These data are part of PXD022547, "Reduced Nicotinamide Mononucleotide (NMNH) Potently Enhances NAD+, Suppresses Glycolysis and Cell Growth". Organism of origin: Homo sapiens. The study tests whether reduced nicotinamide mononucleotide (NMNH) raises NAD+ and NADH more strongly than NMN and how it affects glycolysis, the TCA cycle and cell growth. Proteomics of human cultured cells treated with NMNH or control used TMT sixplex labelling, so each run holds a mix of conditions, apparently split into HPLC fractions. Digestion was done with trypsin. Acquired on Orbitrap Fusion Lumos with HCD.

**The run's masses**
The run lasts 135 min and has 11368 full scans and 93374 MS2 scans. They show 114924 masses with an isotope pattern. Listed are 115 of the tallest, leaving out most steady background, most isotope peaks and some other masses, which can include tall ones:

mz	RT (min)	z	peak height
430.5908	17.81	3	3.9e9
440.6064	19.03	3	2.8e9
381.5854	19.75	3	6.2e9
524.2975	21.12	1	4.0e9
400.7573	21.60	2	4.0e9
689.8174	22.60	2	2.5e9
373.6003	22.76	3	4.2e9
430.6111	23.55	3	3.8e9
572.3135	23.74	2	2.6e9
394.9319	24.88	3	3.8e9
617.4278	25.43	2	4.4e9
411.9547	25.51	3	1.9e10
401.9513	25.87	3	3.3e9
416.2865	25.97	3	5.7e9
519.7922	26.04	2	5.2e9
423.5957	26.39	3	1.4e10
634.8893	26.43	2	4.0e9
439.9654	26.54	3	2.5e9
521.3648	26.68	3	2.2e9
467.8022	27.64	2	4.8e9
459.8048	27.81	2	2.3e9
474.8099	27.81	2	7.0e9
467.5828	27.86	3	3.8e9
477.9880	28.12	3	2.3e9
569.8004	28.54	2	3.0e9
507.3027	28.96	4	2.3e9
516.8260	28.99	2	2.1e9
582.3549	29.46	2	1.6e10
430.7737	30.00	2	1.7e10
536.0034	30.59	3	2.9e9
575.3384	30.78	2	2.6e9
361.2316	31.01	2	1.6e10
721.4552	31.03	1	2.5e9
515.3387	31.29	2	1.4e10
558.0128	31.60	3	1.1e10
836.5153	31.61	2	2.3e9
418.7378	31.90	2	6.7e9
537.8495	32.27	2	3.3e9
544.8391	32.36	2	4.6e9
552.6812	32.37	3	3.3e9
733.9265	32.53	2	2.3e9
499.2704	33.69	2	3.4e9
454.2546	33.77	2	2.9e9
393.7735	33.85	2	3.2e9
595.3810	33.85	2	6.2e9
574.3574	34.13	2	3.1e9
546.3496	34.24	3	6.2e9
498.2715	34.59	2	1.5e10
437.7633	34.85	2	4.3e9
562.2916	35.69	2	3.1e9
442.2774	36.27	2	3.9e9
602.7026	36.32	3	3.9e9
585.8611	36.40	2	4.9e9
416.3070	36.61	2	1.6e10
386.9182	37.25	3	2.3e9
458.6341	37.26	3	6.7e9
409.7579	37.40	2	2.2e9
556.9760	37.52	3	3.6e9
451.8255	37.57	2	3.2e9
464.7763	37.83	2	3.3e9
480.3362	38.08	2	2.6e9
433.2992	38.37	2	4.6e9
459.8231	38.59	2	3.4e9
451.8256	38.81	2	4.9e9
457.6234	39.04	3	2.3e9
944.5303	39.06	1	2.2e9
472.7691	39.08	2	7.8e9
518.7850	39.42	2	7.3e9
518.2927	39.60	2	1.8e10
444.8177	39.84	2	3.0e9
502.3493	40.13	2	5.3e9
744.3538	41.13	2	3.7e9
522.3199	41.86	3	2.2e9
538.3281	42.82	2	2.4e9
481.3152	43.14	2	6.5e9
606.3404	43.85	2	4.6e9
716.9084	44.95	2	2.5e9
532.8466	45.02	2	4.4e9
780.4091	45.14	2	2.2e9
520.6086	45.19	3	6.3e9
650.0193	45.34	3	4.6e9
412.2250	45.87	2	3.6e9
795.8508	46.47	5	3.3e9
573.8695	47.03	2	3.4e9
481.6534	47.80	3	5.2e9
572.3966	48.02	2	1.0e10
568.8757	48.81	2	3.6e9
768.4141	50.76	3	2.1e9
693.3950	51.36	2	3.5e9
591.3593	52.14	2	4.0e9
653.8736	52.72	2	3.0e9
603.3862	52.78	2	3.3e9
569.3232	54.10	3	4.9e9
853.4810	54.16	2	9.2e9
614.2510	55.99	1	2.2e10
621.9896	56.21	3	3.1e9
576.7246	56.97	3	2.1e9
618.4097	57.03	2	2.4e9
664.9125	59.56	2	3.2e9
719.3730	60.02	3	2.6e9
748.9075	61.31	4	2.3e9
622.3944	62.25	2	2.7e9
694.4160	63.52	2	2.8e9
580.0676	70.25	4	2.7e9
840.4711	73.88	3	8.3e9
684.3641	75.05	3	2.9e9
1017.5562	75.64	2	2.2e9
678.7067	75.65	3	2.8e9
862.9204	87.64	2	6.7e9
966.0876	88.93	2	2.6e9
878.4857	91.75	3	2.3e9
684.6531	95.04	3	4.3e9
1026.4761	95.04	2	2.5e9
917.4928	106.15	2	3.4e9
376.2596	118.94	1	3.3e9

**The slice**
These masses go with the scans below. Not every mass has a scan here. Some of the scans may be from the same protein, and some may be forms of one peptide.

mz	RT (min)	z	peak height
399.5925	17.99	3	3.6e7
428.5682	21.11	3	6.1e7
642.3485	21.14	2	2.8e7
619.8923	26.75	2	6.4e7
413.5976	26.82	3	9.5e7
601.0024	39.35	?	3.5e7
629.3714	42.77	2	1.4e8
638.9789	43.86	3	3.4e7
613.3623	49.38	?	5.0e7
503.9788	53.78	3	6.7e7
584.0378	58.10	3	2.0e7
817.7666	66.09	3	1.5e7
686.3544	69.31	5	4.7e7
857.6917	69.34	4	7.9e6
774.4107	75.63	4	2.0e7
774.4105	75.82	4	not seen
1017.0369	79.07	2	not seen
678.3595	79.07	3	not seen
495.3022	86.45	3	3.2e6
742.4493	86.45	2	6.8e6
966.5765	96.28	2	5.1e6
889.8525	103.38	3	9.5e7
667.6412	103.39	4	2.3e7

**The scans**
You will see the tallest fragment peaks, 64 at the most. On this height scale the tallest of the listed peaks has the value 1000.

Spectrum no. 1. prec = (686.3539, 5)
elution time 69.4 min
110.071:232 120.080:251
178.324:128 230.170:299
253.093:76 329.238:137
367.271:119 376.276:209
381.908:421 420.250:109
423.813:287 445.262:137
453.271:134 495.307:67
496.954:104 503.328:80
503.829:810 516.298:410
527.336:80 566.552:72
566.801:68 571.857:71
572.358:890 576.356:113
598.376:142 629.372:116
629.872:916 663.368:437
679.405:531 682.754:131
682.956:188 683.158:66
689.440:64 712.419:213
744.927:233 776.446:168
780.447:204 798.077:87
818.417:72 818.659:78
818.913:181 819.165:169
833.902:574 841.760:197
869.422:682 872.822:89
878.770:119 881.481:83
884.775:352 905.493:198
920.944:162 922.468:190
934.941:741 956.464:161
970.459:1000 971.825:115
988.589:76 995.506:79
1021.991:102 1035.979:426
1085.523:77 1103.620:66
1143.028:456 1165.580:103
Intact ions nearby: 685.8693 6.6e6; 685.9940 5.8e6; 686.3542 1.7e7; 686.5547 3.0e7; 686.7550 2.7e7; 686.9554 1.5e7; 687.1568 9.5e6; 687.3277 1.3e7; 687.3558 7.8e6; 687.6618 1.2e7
Shortlist: {"[TMT6plex]-SQAFIEMETREDAMAMVDHC[Carbamidomethyl]LK[TMT6plex]K[TMT6plex]": "very strong, 99%"}
Matched peaks: 110.07 (immonium H), 120.08 (immonium F), 230.17 (intact tag), 253.09 (internal DH), 367.27 (y2++), 376.28 (y1), 381.91 (y5+++), 420.25 (y6+++), 423.81 (y3++), 445.26 (b2), 453.27 (y7+++), 496.95 (y8+++), 503.83 (y4++), 516.30 (b3), 572.36 (y5++), 629.87 (y6++), 663.37 (b4), 679.41 (y7++), 682.75 (prec-H2O^5), 682.96 (prec-NH3^5), 683.16 (prec-NH3^5 isotope), 744.93 (y8++), 776.45 (b5), 780.45 (y9++), 798.08 (y16+++), 833.90 (b12++), 841.76 (y17+++), 869.42 (b13++), 881.48 (y11++), 884.78 (y18+++), 905.49 (b6), 922.47 (y19+++), 934.94 (b14++), 970.46 (b15++), 1035.98 (b16++), 1085.52 (b17++), 1143.03 (b18++), 1165.58 (b8)

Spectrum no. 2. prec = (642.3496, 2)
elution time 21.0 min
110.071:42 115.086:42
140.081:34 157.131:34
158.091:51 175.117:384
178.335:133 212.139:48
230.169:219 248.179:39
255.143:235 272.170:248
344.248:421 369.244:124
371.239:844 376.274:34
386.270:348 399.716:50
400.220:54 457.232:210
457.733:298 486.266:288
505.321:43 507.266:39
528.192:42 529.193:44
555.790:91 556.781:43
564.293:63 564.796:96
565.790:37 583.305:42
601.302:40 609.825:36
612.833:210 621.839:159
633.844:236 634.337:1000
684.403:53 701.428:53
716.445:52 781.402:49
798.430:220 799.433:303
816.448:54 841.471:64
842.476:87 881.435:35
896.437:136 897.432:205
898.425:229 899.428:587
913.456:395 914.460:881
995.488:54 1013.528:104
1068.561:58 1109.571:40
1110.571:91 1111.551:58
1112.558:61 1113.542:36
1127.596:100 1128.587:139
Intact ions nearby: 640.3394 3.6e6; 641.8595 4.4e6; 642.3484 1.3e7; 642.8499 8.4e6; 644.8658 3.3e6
Shortlist: {"[TMT6plex]-RPAEDDVPR": "very strong, 99%"}
Matched peaks: 158.09 (y1-NH3), 175.12 (y1), 230.17 (intact tag), 255.14 (y2-NH3), 272.17 (y2), 371.24 (y3), 386.27 (b1), 399.72 (b5++), 457.23 (b6++), 486.27 (y4), 528.19 (internal PAEDD), 781.40 (b5-NH3), 798.43 (b5), 896.44 (b6-NH3), 898.43 (y8), 913.46 (b6), 995.49 (b7-NH3), 1109.57 (b8)

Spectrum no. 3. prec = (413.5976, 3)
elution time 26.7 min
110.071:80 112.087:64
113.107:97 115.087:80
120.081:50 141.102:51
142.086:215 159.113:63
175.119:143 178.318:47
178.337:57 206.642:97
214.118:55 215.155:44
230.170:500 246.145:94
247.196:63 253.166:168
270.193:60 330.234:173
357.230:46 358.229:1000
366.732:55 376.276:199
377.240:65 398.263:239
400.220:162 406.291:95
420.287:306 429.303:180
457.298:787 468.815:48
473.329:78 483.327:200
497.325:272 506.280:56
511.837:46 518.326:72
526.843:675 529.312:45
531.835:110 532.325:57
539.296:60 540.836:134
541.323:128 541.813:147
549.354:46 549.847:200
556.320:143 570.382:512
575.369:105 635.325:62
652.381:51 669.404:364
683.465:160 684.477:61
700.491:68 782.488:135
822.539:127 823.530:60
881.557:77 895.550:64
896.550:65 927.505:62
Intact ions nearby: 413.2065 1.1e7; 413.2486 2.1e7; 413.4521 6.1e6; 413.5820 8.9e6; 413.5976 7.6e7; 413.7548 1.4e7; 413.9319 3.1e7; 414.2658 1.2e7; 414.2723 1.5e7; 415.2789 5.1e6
Shortlist: {"[TMT6plex]-GAVLINGLPR": "very strong, 98%"}
Matched peaks: 112.09 (immonium R-NH3), 175.12 (y1), 230.17 (intact tag), 330.23 (a2), 358.23 (b2), 429.30 (a3), 457.30 (b3), 539.30 (y5-NH3), 556.32 (y5), 570.38 (b4), 652.38 (y6-NH3), 669.40 (y6), 683.47 (b5), 782.49 (y7), 881.56 (y8)

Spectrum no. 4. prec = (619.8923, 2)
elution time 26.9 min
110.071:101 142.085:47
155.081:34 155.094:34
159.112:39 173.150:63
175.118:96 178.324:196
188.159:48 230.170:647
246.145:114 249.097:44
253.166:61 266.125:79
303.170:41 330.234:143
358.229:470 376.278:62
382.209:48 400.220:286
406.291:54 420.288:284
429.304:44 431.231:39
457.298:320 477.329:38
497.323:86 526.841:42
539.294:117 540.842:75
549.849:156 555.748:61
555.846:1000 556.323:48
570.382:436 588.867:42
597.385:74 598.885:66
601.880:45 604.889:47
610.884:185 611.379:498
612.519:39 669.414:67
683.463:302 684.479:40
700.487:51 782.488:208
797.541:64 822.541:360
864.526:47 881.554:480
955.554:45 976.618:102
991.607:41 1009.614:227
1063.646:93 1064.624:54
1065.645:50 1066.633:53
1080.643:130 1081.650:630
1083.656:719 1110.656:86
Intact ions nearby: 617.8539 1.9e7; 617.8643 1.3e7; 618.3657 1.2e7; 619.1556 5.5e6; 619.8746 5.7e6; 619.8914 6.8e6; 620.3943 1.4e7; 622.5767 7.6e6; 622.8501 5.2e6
Same neutral mass as scan 3, in a different charge state and at about the same time. Recurring here: that scan's b3, b4, b5, y1, y5, y6, y7 and y8.
Shortlist: {"[TMT6plex]-GAVLINGLPR": "very strong, 99%"}
Matched peaks: 175.12 (y1), 230.17 (intact tag), 330.23 (a2), 358.23 (b2), 382.21 (internal NGLP), 429.30 (a3), 457.30 (b3), 539.29 (y5-NH3), 556.32 (y5), 570.38 (b4), 610.88 (prec-H2O++), 611.38 (prec-NH3++), 669.41 (y6), 683.46 (b5), 782.49 (y7), 864.53 (y8-NH3), 881.55 (y8)

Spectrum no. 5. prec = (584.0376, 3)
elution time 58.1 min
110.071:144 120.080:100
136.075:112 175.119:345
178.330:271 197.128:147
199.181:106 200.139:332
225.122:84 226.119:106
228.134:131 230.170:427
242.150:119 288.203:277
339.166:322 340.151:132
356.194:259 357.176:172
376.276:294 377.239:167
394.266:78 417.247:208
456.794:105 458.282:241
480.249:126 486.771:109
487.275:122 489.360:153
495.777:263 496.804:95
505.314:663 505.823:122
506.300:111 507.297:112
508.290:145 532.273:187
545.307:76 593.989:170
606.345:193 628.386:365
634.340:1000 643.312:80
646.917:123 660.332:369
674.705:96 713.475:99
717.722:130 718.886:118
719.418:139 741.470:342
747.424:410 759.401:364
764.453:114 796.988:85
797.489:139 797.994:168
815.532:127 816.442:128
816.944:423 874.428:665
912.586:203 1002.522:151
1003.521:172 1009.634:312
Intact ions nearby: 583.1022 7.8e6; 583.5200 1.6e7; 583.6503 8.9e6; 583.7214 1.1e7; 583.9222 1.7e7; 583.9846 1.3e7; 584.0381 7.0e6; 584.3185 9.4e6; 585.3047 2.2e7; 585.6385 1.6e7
Shortlist: {"[TMT6plex]-IDIGLPPPK[TMT6plex]VSR": "very strong, 99%"}
Matched peaks: 175.12 (y1), 230.17 (intact tag), 456.79 (y6++), 458.28 (b2), 496.80 (y7-NH3++), 505.31 (y7++), 628.39 (b4), 646.92 (y10++), 713.48 (a5), 741.47 (b5), 815.53 (y5), 912.59 (y6), 1009.63 (y7)

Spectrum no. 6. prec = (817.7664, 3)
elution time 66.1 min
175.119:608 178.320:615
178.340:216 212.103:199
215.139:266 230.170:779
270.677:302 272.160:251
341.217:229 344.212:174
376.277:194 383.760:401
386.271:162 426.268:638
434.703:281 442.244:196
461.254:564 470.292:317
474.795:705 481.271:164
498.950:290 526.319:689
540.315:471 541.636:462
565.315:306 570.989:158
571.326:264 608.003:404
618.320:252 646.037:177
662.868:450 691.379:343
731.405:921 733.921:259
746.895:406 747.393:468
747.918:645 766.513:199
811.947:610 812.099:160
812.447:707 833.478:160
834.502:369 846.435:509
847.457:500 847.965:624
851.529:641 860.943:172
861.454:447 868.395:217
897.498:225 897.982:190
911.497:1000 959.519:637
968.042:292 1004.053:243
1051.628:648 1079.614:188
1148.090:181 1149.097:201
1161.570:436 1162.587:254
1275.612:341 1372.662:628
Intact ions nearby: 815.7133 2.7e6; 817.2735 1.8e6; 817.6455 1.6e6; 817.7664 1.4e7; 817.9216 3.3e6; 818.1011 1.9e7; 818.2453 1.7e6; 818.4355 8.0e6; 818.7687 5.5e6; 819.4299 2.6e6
Shortlist: {"[TMT6plex]-RTPPLGPMPNSDIDLSNLER": "very strong, 99%"}
Matched peaks: 175.12 (y1), 230.17 (intact tag), 341.22 (b4++), 386.27 (b1), 426.27 (b6++), 470.29 (b2-NH3), 474.80 (b7++), 540.32 (b8++), 618.32 (y5), 731.41 (y6), 746.90 (b12++), 747.39 (b12++ isotope), 812.10 (prec-NH3+++), 834.50 (b6-NH3), 846.44 (y7), 851.53 (b6), 860.94 (b14++), 959.52 (y8), 1051.63 (a8), 1079.61 (b8), 1161.57 (y10), 1275.61 (y11), 1372.66 (y12)

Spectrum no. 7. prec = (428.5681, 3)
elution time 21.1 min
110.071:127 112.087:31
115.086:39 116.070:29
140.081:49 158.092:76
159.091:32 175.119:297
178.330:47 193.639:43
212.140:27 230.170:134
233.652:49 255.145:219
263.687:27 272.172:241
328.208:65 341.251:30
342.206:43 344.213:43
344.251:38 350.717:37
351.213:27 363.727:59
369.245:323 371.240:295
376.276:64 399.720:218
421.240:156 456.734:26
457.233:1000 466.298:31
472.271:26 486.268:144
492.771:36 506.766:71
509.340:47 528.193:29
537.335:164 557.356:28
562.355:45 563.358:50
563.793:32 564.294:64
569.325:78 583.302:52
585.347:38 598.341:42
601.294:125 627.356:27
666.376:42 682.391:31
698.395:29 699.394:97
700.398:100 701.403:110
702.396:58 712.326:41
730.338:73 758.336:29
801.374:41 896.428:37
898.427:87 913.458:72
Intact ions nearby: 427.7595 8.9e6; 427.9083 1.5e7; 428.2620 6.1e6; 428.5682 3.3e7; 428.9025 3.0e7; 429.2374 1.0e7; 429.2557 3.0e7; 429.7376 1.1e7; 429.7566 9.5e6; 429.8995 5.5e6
Same neutral mass as scan 2, at another charge and at about the same time. Recurring here: that scan's b5++, b6, b6++, y1, y2, y3, y4 and y8.
Shortlist: {"[TMT6plex]-RPAEDDVPR": "very strong, 99%"}
Matched peaks: 112.09 (immonium R-NH3), 158.09 (y1-NH3), 175.12 (y1), 193.64 (b1++), 230.17 (intact tag), 233.65 (b2-NH3++), 255.15 (y2-NH3), 272.17 (y2), 342.21 (b4++), 371.24 (y3), 399.72 (b5++), 457.23 (b6++), 466.30 (b2-NH3), 486.27 (y4), 506.77 (b7++), 528.19 (internal PAEDD), 537.34 (b3-NH3), 601.29 (y5), 666.38 (b4-NH3), 712.33 (y6-H2O), 730.34 (y6), 801.37 (y7), 896.43 (b6-NH3), 898.43 (y8), 913.46 (b6)

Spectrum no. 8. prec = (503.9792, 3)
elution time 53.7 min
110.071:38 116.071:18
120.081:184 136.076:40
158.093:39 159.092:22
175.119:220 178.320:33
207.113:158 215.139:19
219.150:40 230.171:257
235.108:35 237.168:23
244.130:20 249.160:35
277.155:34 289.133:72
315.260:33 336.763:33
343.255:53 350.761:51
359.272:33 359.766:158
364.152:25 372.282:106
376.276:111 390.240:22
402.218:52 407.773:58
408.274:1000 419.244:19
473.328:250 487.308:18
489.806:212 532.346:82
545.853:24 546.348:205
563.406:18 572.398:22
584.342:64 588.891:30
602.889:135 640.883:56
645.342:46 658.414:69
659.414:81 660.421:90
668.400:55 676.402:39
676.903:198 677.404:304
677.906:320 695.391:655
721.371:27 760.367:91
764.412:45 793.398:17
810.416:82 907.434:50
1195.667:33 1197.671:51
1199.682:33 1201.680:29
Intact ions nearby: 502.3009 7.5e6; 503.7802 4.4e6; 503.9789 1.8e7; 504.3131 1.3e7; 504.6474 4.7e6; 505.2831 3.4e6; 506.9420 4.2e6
Shortlist: {"[TMT6plex]-IK[TMT6plex]N[Deamidated]YILMR": "very strong, 99%"}
Matched peaks: 136.08 (immonium Y), 158.09 (y1-NH3), 175.12 (y1), 230.17 (intact tag), 249.16 (internal YI-CO), 277.16 (internal YI), 289.13 (y2-NH3), 315.26 (a1), 343.26 (b1), 350.76 (b2++), 390.24 (internal YIL), 402.22 (y3-NH3), 408.27 (b3++), 419.24 (y3), 489.81 (b4++), 546.35 (b5++), 584.34 (y7++), 602.89 (b6++), 695.39 (y5), 793.40 (y6-NH3), 810.42 (y6)

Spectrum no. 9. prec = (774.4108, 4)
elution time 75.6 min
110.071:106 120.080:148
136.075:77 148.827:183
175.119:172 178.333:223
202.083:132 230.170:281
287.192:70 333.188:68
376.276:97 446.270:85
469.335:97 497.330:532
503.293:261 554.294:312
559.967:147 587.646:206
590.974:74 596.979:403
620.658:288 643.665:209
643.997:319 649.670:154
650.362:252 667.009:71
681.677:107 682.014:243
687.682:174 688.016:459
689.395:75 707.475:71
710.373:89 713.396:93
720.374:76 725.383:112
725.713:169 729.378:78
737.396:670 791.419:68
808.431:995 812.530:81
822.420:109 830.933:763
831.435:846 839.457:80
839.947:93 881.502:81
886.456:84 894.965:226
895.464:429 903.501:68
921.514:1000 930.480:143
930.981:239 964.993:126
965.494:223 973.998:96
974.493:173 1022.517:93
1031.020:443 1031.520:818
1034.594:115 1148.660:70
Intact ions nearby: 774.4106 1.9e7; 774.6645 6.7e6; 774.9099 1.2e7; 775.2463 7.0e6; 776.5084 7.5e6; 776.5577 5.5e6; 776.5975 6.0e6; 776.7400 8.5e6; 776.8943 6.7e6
Shortlist: {"[TMT6plex]-GPLPLSSQHRGDADQASNILASFGLSAR": "very strong, 99%"}
Matched peaks: 110.07 (immonium H), 120.08 (immonium F), 175.12 (y1), 202.08 (internal SN), 230.17 (intact tag), 287.19 (b1), 333.19 (y3), 446.27 (y4), 469.34 (a3), 497.33 (b3), 503.29 (y5), 554.29 (b14+++), 596.98 (b15+++), 620.66 (b16+++), 649.67 (b17+++), 650.36 (y6), 687.68 (b18+++), 720.37 (y7-NH3), 725.38 (b19+++), 725.71 (b19+++ isotope), 737.40 (y7), 808.43 (y8), 822.42 (b14-NH3++), 830.93 (b14++), 831.44 (b14++ isotope), 886.46 (b15-NH3++), 894.97 (b15++), 895.46 (b15++ isotope), 903.50 (y9-H2O), 921.51 (y9), 930.48 (b16++), 930.98 (b16++ isotope), 964.99 (b17-H2O++), 965.49 (b17-NH3++), 974.00 (b17++), 974.49 (b17++ isotope), 1022.52 (b18-NH3++), 1031.02 (b18++), 1031.52 (b18++ isotope), 1034.59 (y10)

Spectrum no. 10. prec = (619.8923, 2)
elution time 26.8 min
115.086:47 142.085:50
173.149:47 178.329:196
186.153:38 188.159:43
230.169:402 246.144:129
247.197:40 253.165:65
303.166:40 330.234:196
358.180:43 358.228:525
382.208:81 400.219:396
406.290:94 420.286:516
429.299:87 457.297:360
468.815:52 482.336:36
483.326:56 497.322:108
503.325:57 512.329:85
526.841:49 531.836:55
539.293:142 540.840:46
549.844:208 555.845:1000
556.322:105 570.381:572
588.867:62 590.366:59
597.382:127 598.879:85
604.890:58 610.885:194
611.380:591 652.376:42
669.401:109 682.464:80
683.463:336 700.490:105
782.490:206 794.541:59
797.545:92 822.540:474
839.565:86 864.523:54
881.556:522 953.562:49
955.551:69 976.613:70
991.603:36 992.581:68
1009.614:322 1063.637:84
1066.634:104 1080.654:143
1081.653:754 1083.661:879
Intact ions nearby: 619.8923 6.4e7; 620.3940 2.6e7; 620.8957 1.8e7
Same precursor as scan 4 and at about the same time. Shared peaks include that scan's b2, b3, b4, b5, y5, y6, y7 and y8.
Shortlist: {"[TMT6plex]-GAVLINGLPR": "strong, 90%"}
Matched peaks: 230.17 (intact tag), 330.23 (a2), 358.23 (b2), 382.21 (internal NGLP), 429.30 (a3), 457.30 (b3), 539.29 (y5-NH3), 556.32 (y5), 570.38 (b4), 610.89 (prec-H2O++), 611.38 (prec-NH3++), 652.38 (y6-NH3), 669.40 (y6), 683.46 (b5), 782.49 (y7), 864.52 (y8-NH3), 881.56 (y8)

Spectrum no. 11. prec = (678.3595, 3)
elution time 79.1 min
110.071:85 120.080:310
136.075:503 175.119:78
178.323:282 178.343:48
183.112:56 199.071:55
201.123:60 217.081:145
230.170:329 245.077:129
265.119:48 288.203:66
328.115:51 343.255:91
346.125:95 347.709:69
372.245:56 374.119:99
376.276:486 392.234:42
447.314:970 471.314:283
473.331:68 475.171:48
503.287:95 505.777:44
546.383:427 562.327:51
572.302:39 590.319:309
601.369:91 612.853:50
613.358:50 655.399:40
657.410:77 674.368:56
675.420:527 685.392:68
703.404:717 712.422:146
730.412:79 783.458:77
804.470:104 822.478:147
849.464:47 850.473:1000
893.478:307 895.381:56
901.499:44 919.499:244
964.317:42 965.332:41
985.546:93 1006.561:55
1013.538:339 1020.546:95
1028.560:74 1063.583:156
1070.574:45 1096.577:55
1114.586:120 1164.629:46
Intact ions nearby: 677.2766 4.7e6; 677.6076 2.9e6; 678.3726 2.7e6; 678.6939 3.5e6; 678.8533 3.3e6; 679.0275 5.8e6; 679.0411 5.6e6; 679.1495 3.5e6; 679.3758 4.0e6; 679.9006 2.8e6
Shortlist: {"[TMT6plex]-LC[Carbamidomethyl]SLFYTN[Deamidated]EEVAK[TMT6plex]": "very strong, 99%"}
Matched peaks: 120.08 (immonium F), 136.08 (immonium Y), 183.11 (internal SL-H2O), 199.07 (internal TN[Deamidated]-H2O), 201.12 (internal SL), 217.08 (internal TN[Deamidated]), 230.17 (intact tag), 245.08 (internal N[Deamidated]E), 265.12 (internal YT), 328.12 (internal TN[Deamidated]E-H2O), 343.26 (b1), 346.13 (internal TN[Deamidated]E), 374.12 (internal N[Deamidated]EE), 376.28 (y1), 447.31 (y2), 475.17 (internal TN[Deamidated]EE), 503.29 (b2), 546.38 (y3), 562.33 (a3), 590.32 (b3), 657.41 (y4-H2O), 675.42 (y4), 685.39 (b4-H2O), 703.40 (b4), 804.47 (y5), 822.48 (a5), 850.47 (b5), 919.50 (y6), 985.55 (a6), 1013.54 (b6), 1020.55 (y7), 1096.58 (b7-H2O), 1114.59 (b7)

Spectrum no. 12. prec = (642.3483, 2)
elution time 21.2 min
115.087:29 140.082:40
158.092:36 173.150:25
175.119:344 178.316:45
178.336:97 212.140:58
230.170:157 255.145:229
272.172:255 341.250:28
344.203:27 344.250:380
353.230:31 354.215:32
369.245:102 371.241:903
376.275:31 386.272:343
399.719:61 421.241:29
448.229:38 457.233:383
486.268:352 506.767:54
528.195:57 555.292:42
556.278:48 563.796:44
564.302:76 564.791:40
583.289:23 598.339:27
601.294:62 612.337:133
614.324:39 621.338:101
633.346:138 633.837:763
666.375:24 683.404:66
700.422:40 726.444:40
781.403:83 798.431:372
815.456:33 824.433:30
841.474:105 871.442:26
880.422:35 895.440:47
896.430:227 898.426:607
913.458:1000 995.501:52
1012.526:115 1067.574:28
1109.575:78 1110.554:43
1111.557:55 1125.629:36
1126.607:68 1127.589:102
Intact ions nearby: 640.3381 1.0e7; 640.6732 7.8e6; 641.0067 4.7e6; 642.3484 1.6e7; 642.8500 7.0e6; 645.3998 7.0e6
The same neutral mass as scan 7, at another charge and at about the same time. Recurring here: scan 7's b6++, b7++, y1, y2, y3, y4, y5 and y8.
Shortlist: {"[TMT6plex]-RPAEDDVPR": "very strong, 99%"}
Matched peaks: 158.09 (y1-NH3), 175.12 (y1), 230.17 (intact tag), 255.15 (y2-NH3), 272.17 (y2), 353.23 (y3-H2O), 354.22 (y3-NH3), 371.24 (y3), 386.27 (b1), 399.72 (b5++), 448.23 (b6-H2O++), 457.23 (b6++), 486.27 (y4), 506.77 (b7++), 528.20 (internal PAEDD), 555.29 (b8++), 583.29 (y5-H2O), 601.29 (y5), 633.35 (prec-H2O++), 633.84 (prec-NH3++), 666.38 (b4-NH3), 683.40 (b4), 781.40 (b5-NH3), 798.43 (b5), 880.42 (y8-H2O), 895.44 (b6-H2O), 896.43 (b6-NH3), 898.43 (y8), 913.46 (b6), 995.50 (b7-NH3), 1012.53 (b7), 1109.58 (b8)

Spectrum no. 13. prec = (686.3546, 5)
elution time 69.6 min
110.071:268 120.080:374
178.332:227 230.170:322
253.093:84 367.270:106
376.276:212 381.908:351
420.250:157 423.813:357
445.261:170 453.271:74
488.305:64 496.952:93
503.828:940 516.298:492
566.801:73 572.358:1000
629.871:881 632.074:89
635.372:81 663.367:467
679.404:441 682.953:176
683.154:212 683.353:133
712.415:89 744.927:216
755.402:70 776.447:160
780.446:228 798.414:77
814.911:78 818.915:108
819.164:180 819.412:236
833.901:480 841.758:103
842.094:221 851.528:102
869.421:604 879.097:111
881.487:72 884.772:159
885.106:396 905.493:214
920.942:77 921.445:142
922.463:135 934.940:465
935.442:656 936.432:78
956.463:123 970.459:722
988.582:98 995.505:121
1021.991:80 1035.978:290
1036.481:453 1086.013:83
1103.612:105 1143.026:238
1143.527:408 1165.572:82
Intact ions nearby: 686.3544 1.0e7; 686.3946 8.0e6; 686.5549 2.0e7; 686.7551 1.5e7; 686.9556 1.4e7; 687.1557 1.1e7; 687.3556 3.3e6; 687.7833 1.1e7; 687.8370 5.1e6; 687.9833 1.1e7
Same precursor as scan 1 and at about the same time. The peaks in common include scan 1's y7+++, y8++, y8+++, y9++, y11++, y17+++, y18+++ and y19+++.
Shortlist: {"[TMT6plex]-SQAFIEMETREDAMAMVDHC[Carbamidomethyl]LK[TMT6plex]K[TMT6plex]": "very strong, 99%"}
Matched peaks: 110.07 (immonium H), 120.08 (immonium F), 230.17 (intact tag), 253.09 (internal DH), 367.27 (y2++), 376.28 (y1), 381.91 (y5+++), 420.25 (y6+++), 423.81 (y3++), 445.26 (b2), 453.27 (y7+++), 488.31 (a3), 496.95 (y8+++), 503.83 (y4++), 516.30 (b3), 572.36 (y5++), 629.87 (y6++), 635.37 (a4), 663.37 (b4), 679.40 (y7++), 682.95 (prec-NH3^5), 683.15 (prec-NH3^5 isotope), 683.35 (prec-NH3^5 2nd isotope), 744.93 (y8++), 776.45 (b5), 780.45 (y9++), 833.90 (b12++), 841.76 (y17+++), 842.09 (y17+++ isotope), 869.42 (b13++), 881.49 (y11++), 884.77 (y18+++), 885.11 (y18+++ isotope), 905.49 (b6), 922.46 (y19+++), 934.94 (b14++), 935.44 (b14++ isotope), 970.46 (b15++), 1035.98 (b16++), 1036.48 (b16++ isotope), 1143.03 (b18++), 1143.53 (b18++ isotope), 1165.57 (b8)

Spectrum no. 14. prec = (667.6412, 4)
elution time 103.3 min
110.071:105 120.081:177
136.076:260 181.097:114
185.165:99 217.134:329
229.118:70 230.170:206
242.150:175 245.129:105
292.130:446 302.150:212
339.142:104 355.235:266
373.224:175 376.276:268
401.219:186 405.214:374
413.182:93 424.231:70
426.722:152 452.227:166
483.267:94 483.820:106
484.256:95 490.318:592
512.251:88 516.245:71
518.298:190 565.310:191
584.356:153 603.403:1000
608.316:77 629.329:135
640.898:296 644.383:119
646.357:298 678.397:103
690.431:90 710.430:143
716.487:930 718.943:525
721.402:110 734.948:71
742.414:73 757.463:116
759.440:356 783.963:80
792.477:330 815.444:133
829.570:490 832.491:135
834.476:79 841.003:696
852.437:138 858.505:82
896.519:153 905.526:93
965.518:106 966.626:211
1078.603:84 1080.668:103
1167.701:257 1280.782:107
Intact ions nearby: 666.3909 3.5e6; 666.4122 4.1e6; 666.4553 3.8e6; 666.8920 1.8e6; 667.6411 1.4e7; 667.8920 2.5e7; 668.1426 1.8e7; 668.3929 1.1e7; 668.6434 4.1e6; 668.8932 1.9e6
Shortlist: {"YQLLQLVEPFGVISNHLILNK[TMT6plex]": "very strong, 99%"}
Matched peaks: 110.07 (immonium H), 120.08 (immonium F), 136.08 (immonium Y), 217.13 (internal PF-CO), 229.12 (internal VE), 230.17 (intact tag), 242.15 (internal QL), 245.13 (internal PF), 292.13 (b2), 302.15 (internal PFG), 339.14 (internal SNH), 355.24 (internal QLL), 376.28 (y1), 401.22 (internal PFGV), 405.21 (b3), 452.23 (internal ISNH), 483.82 (y6++), 490.32 (y2), 518.30 (b4), 584.36 (y8++), 603.40 (y3), 629.33 (b5-NH3), 640.90 (y9++), 646.36 (b5), 690.43 (y10++), 710.43 (y11-NH3++), 716.49 (y4), 718.94 (y11++), 742.41 (b6-NH3), 759.44 (b6), 783.96 (y12-NH3++), 792.48 (y12++), 829.57 (y5), 832.49 (y13-NH3++), 841.00 (y13++), 858.51 (b7), 896.52 (y14-H2O++), 905.53 (y14++), 966.63 (y6), 1080.67 (y7), 1167.70 (y8), 1280.78 (y9)

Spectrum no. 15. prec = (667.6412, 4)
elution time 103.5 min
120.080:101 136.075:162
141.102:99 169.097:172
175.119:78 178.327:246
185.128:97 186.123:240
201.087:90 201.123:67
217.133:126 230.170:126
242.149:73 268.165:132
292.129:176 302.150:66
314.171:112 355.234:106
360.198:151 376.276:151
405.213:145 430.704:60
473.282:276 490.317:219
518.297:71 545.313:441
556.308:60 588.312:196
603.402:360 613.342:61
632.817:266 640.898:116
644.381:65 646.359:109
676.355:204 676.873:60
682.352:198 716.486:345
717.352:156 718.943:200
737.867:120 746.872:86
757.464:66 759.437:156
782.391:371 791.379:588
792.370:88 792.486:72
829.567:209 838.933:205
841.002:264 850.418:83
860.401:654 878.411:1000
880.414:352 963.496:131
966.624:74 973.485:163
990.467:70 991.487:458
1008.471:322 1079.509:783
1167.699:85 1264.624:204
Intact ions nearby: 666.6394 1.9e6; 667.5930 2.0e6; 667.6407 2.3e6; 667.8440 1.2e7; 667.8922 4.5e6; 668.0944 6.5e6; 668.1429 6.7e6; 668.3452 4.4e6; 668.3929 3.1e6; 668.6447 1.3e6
The same precursor as scan 14 and at about the same time. The peaks in common include that scan's y3, y4, y5, y6, y8, y9++, y11++ and y13++.
Shortlist: {"YQLLQLVEPFGVISNHLILNK[TMT6plex]": "very strong, 99%"}
Matched peaks: 120.08 (immonium F), 136.08 (immonium Y), 230.17 (intact tag), 292.13 (b2), 302.15 (internal PFG), 355.23 (internal QLL), 376.28 (y1), 405.21 (b3), 490.32 (y2), 518.30 (b4), 603.40 (y3), 640.90 (y9++), 646.36 (b5), 716.49 (y4), 718.94 (y11++), 759.44 (b6), 829.57 (y5), 841.00 (y13++), 966.62 (y6), 1167.70 (y8)

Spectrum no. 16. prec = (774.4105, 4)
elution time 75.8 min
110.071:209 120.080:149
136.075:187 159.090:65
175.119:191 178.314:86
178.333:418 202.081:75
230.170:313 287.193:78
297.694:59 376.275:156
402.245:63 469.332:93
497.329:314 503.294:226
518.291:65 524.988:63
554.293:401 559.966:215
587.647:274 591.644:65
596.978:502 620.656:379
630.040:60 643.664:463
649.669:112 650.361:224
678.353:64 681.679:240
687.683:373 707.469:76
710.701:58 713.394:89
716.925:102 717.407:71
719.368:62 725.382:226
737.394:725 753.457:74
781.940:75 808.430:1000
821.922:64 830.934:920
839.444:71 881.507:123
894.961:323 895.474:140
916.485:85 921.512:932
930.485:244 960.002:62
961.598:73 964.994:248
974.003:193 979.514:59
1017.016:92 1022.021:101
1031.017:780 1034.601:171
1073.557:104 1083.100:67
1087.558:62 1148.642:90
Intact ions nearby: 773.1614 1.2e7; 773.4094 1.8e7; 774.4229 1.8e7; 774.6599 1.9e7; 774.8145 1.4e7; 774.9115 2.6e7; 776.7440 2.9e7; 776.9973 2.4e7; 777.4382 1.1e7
Same precursor as scan 9 and at about the same time. The peaks in common include scan 9's b19+++, y1, y5, y6, y7, y8, y9 and y10.
Shortlist: {"[TMT6plex]-GPLPLSSQHRGDADQASNILASFGLSAR": "very strong, 99%"}
Matched peaks: 110.07 (immonium H), 120.08 (immonium F), 175.12 (y1), 202.08 (internal SN), 230.17 (intact tag), 287.19 (b1), 469.33 (a3), 497.33 (b3), 503.29 (y5), 554.29 (b14+++), 596.98 (b15+++), 620.66 (b16+++), 649.67 (b17+++), 650.36 (y6), 687.68 (b18+++), 707.47 (b5), 725.38 (b19+++), 737.39 (y7), 808.43 (y8), 821.92 (b14-H2O++), 830.93 (b14++), 894.96 (b15++), 921.51 (y9), 930.49 (b16++), 964.99 (b17-H2O++), 974.00 (b17++), 1022.02 (b18-H2O++), 1031.02 (b18++), 1034.60 (y10), 1087.56 (b19++), 1148.64 (y11)

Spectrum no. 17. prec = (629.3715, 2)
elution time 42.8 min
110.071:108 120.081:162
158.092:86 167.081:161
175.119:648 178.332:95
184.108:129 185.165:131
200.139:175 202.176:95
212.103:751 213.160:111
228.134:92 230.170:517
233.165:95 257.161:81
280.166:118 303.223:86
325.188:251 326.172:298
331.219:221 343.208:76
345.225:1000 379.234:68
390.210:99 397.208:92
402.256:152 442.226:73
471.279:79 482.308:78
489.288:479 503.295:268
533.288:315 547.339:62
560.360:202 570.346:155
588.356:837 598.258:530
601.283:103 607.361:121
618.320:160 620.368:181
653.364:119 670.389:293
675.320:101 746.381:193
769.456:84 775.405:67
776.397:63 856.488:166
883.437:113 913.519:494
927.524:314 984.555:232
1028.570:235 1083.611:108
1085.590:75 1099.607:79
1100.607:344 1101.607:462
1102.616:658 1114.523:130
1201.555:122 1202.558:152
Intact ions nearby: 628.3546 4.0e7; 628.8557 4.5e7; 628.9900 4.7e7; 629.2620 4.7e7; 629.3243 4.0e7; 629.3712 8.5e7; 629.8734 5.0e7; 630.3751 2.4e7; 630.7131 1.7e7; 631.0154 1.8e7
Shortlist: {"[TMT6plex]-TASVPLDAVR": "very strong, 99%"}
Matched peaks: 158.09 (y1-NH3), 175.12 (y1), 230.17 (intact tag), 257.16 (y2-NH3), 303.22 (a1), 326.17 (internal PLD), 331.22 (b1), 345.23 (y3), 397.21 (internal PLDA), 402.26 (b2), 471.28 (b3-H2O), 489.29 (b3), 560.36 (a4), 570.35 (b4-H2O), 588.36 (b4), 620.37 (prec-H2O++), 653.36 (y6-NH3), 670.39 (y6), 769.46 (y7), 856.49 (y8), 913.52 (b7), 927.52 (y9), 984.56 (b8)

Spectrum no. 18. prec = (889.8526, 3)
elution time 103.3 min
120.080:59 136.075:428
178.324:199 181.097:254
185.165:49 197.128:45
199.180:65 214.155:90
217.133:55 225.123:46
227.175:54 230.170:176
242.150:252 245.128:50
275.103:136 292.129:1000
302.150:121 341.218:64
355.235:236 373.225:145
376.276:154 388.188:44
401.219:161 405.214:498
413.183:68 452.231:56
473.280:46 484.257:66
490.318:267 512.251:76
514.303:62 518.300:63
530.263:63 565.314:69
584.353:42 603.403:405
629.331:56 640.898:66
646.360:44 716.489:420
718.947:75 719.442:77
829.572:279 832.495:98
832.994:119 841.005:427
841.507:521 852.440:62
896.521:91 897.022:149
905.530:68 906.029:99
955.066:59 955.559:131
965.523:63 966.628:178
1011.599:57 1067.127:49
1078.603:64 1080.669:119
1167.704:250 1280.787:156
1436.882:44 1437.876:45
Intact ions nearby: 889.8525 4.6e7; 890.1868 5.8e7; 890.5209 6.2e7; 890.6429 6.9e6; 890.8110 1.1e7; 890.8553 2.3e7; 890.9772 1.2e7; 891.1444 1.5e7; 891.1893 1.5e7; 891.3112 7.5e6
Same neutral mass as scan 14, at another charge and at about the same time. The peaks in common include that scan's y7, y8, y8++, y9, y9++, y11++, y13++ and y14++.
Shortlist: {"YQLLQLVEPFGVISNHLILNK[TMT6plex]": "very strong, 99%"}
Matched peaks: 120.08 (immonium F), 136.08 (immonium Y), 199.18 (internal LL-CO), 214.16 (internal QL-CO), 217.13 (internal PF-CO), 227.18 (internal LL), 230.17 (intact tag), 242.15 (internal QL), 245.13 (internal PF), 275.10 (b2-NH3), 292.13 (b2), 302.15 (internal PFG), 341.22 (internal QLV), 355.24 (internal QLL), 376.28 (y1), 388.19 (b3-NH3), 401.22 (internal PFGV), 405.21 (b3), 490.32 (y2), 514.30 (internal PFGVI), 518.30 (b4), 584.35 (y8++), 603.40 (y3), 629.33 (b5-NH3), 640.90 (y9++), 646.36 (b5), 716.49 (y4), 718.95 (y11++), 719.44 (y11++ isotope), 829.57 (y5), 832.50 (y13-NH3++), 832.99 (y13-NH3++ isotope), 841.01 (y13++), 841.51 (y13++ isotope), 896.52 (y14-H2O++), 897.02 (y14-NH3++), 905.53 (y14++), 906.03 (y14++ isotope), 955.07 (y15++), 955.56 (y15++ isotope), 966.63 (y6), 1011.60 (y16++), 1067.13 (y17-NH3++), 1080.67 (y7), 1167.70 (y8), 1280.79 (y9), 1436.88 (y11), 1437.88 (y11 isotope)

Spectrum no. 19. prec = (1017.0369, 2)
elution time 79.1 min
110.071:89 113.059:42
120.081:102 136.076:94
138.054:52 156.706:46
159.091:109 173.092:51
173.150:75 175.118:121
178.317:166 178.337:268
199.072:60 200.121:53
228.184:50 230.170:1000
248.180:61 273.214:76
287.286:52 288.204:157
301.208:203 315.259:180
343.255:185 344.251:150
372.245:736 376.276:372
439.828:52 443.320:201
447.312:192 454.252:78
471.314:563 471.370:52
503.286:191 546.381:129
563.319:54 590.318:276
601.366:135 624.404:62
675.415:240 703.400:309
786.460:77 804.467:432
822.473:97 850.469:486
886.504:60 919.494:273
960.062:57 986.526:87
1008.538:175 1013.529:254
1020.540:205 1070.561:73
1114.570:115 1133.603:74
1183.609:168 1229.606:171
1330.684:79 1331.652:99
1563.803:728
The same neutral mass as scan 11, at another charge and at about the same time. Recurring here: scan 11's b6, b7, y1, y2, y3, y5, y6 and y7.
Shortlist: {"[TMT6plex]-LC[Carbamidomethyl]SLFYTN[Deamidated]EEVAK[TMT6plex]": "very strong, 99%"}
Matched peaks: 120.08 (immonium F), 136.08 (immonium Y), 230.17 (intact tag), 315.26 (a1), 343.26 (b1), 376.28 (y1), 447.31 (y2), 503.29 (b2), 546.38 (y3), 590.32 (b3), 703.40 (b4), 786.46 (y5-H2O), 804.47 (y5), 822.47 (a5), 850.47 (b5), 919.49 (y6), 1013.53 (b6), 1020.54 (y7), 1114.57 (b7), 1183.61 (y8), 1229.61 (b8), 1330.68 (y9)

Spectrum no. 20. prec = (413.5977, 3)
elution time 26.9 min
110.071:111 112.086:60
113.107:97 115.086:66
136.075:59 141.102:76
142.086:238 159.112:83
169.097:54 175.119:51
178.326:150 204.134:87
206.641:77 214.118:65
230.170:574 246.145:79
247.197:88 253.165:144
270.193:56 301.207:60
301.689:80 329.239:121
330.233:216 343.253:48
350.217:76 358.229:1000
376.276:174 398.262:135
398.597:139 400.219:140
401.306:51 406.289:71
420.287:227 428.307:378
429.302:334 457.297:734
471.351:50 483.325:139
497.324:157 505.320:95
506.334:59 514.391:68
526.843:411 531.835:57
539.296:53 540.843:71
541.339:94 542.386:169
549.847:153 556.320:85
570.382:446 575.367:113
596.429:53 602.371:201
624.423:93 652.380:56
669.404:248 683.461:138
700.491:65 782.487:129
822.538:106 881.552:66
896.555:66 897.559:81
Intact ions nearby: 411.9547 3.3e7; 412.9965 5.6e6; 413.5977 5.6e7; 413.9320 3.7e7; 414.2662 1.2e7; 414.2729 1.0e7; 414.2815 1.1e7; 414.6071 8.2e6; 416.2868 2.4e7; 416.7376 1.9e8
The same precursor as scan 3 and at about the same time. The peaks in common include that scan's b3, b4, b5, y1, y5, y6, y7 and y8.
Shortlist: {"[TMT6plex]-GAVLINGLPR": "strong, 95%"}
Matched peaks: 112.09 (immonium R-NH3), 175.12 (y1), 230.17 (intact tag), 330.23 (a2), 358.23 (b2), 429.30 (a3), 457.30 (b3), 539.30 (y5-NH3), 542.39 (a4), 556.32 (y5), 570.38 (b4), 652.38 (y6-NH3), 669.40 (y6), 683.46 (b5), 782.49 (y7), 881.55 (y8)

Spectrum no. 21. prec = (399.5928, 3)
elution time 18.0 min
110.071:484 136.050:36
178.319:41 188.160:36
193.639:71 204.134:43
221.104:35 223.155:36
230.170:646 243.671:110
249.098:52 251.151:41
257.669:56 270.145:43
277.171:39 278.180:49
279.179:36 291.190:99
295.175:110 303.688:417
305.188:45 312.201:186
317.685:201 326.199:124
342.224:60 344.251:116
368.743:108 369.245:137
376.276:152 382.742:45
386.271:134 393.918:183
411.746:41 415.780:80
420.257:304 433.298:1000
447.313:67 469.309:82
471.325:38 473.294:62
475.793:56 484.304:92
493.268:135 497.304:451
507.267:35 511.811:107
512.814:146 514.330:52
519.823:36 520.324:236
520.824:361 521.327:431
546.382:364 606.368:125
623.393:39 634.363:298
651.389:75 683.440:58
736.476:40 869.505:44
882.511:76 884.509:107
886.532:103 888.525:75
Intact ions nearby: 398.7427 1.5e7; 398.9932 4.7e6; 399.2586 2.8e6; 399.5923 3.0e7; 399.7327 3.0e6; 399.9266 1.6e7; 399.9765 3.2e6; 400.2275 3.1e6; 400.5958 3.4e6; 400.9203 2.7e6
Shortlist: {"[TMT6plex]-RAGHAVK[TMT6plex]": "weak, 50%", "[TMT6plex]-ARGHAVK[TMT6plex]": "very weak, 20%", "none of these": "very weak, 30%"}
Matched peaks (best match): 110.07 (immonium H), 193.64 (b1++), 230.17 (intact tag), 257.67 (b3++), 317.69 (b4-NH3++), 326.20 (b4++), 342.22 (y4++), 376.28 (y1), 386.27 (b1), 393.92 (prec-NH3+++), 497.30 (b3-NH3), 514.33 (b3), 546.38 (y3), 623.39 (a4), 634.36 (b4-NH3), 651.39 (b4), 683.44 (y4)

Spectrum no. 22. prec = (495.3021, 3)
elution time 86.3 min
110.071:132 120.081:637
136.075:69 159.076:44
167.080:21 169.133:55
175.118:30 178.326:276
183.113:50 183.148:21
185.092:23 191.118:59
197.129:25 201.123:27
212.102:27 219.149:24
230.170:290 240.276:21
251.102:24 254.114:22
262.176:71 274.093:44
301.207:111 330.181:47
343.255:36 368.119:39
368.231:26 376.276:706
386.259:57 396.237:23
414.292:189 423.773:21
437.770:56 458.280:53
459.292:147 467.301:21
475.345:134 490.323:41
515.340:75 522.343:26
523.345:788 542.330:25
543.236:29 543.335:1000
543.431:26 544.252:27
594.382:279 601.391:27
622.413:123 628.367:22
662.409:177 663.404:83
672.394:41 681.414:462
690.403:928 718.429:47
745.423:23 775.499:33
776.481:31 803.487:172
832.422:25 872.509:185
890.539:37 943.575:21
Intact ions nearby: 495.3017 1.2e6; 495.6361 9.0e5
Shortlist: {"[TMT6plex]-AIEFLSAFK[TMT6plex]": "very strong, 99%"}
Matched peaks: 120.08 (immonium F), 159.08 (internal SA), 183.11 (internal LS-H2O), 201.12 (internal LS), 230.17 (intact tag), 262.18 (y2++), 301.21 (b1), 376.28 (y1), 414.29 (b2), 515.34 (a3), 523.35 (y2), 543.34 (b3), 594.38 (y3), 662.41 (a4), 663.40 (y4-H2O), 672.39 (b4-H2O), 681.41 (y4), 690.40 (b4), 776.48 (y5-H2O), 803.49 (b5), 872.51 (b6-H2O)

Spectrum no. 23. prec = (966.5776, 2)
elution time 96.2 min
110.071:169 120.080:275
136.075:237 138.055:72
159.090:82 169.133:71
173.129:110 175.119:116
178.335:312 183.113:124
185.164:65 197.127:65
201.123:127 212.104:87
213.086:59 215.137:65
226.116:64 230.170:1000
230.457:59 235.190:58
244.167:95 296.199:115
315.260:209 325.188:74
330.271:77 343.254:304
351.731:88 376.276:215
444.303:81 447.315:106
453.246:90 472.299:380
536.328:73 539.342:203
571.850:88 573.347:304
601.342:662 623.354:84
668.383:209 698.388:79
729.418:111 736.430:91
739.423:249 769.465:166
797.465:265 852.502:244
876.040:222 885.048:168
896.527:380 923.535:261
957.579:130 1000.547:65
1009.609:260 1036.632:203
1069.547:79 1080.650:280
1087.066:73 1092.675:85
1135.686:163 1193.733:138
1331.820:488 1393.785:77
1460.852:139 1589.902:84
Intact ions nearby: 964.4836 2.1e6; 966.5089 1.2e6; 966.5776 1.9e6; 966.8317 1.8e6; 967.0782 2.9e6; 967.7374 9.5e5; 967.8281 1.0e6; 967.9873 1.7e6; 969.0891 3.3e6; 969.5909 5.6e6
Shortlist: no peptide assigned

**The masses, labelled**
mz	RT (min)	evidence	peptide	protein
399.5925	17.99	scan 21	[TMT6plex]-RAGHAVK[TMT6plex] (uncertain)	-
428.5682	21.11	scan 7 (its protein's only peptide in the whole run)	[TMT6plex]-RPAEDDVPR	TCEAL4 (rests on one peptide)
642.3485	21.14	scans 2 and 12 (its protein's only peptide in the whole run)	[TMT6plex]-RPAEDDVPR	TCEAL4 (rests on one peptide)
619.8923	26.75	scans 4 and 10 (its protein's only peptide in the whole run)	[TMT6plex]-GAVLINGLPR	ABCG1 (rests on one peptide)
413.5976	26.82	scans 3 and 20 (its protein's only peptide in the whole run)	[TMT6plex]-GAVLINGLPR	ABCG1 (rests on one peptide)
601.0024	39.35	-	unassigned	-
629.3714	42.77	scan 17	[TMT6plex]-TASVPLDAVR	MRPL38
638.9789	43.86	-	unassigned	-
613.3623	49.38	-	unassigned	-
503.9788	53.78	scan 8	[TMT6plex]-IK[TMT6plex]N[Deamidated]YILMR	MATR3
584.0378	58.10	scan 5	[TMT6plex]-IDIGLPPPK[TMT6plex]VSR	MRPL38
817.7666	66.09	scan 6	[TMT6plex]-RTPPLGPMPNSDIDLSNLER	MRPL38
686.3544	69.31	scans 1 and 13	[TMT6plex]-SQAFIEMETREDAMAMVDHC[Carbamidomethyl]LK[TMT6plex]K[TMT6plex]	MATR3
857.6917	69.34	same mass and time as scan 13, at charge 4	[TMT6plex]-SQAFIEMETREDAMAMVDHC[Carbamidomethyl]LK[TMT6plex]K[TMT6plex]	MATR3
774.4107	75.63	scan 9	[TMT6plex]-GPLPLSSQHRGDADQASNILASFGLSAR	MATR3
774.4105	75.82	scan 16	[TMT6plex]-GPLPLSSQHRGDADQASNILASFGLSAR	MATR3
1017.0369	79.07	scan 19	[TMT6plex]-LC[Carbamidomethyl]SLFYTN[Deamidated]EEVAK[TMT6plex]	MATR3
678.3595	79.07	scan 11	[TMT6plex]-LC[Carbamidomethyl]SLFYTN[Deamidated]EEVAK[TMT6plex]	MATR3
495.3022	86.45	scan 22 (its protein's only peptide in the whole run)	[TMT6plex]-AIEFLSAFK[TMT6plex]	TRMT5 (rests on one peptide)
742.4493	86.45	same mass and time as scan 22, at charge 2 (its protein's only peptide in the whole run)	[TMT6plex]-AIEFLSAFK[TMT6plex]	TRMT5 (rests on one peptide)
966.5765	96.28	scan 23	unassigned	-
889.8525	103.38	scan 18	YQLLQLVEPFGVISNHLILNK[TMT6plex]	MATR3
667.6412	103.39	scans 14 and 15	YQLLQLVEPFGVISNHLILNK[TMT6plex]	MATR3

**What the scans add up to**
- Scans 1, 8, 9, 11, 13, 14, 15, 16, 18 and 19: 5 peptides of Matrin-3 (MATR3, P43243). These scans cover residues 93-120, 413-433, 523-530, 533-555 and 805-817 of its 847 residues.
- Scans 5, 6 and 17: 3 peptides of Large ribosomal subunit protein mL38 (MRPL38, Q96DV4). These scans cover residues 28-47, 88-99 and 127-136 of its 380 residues.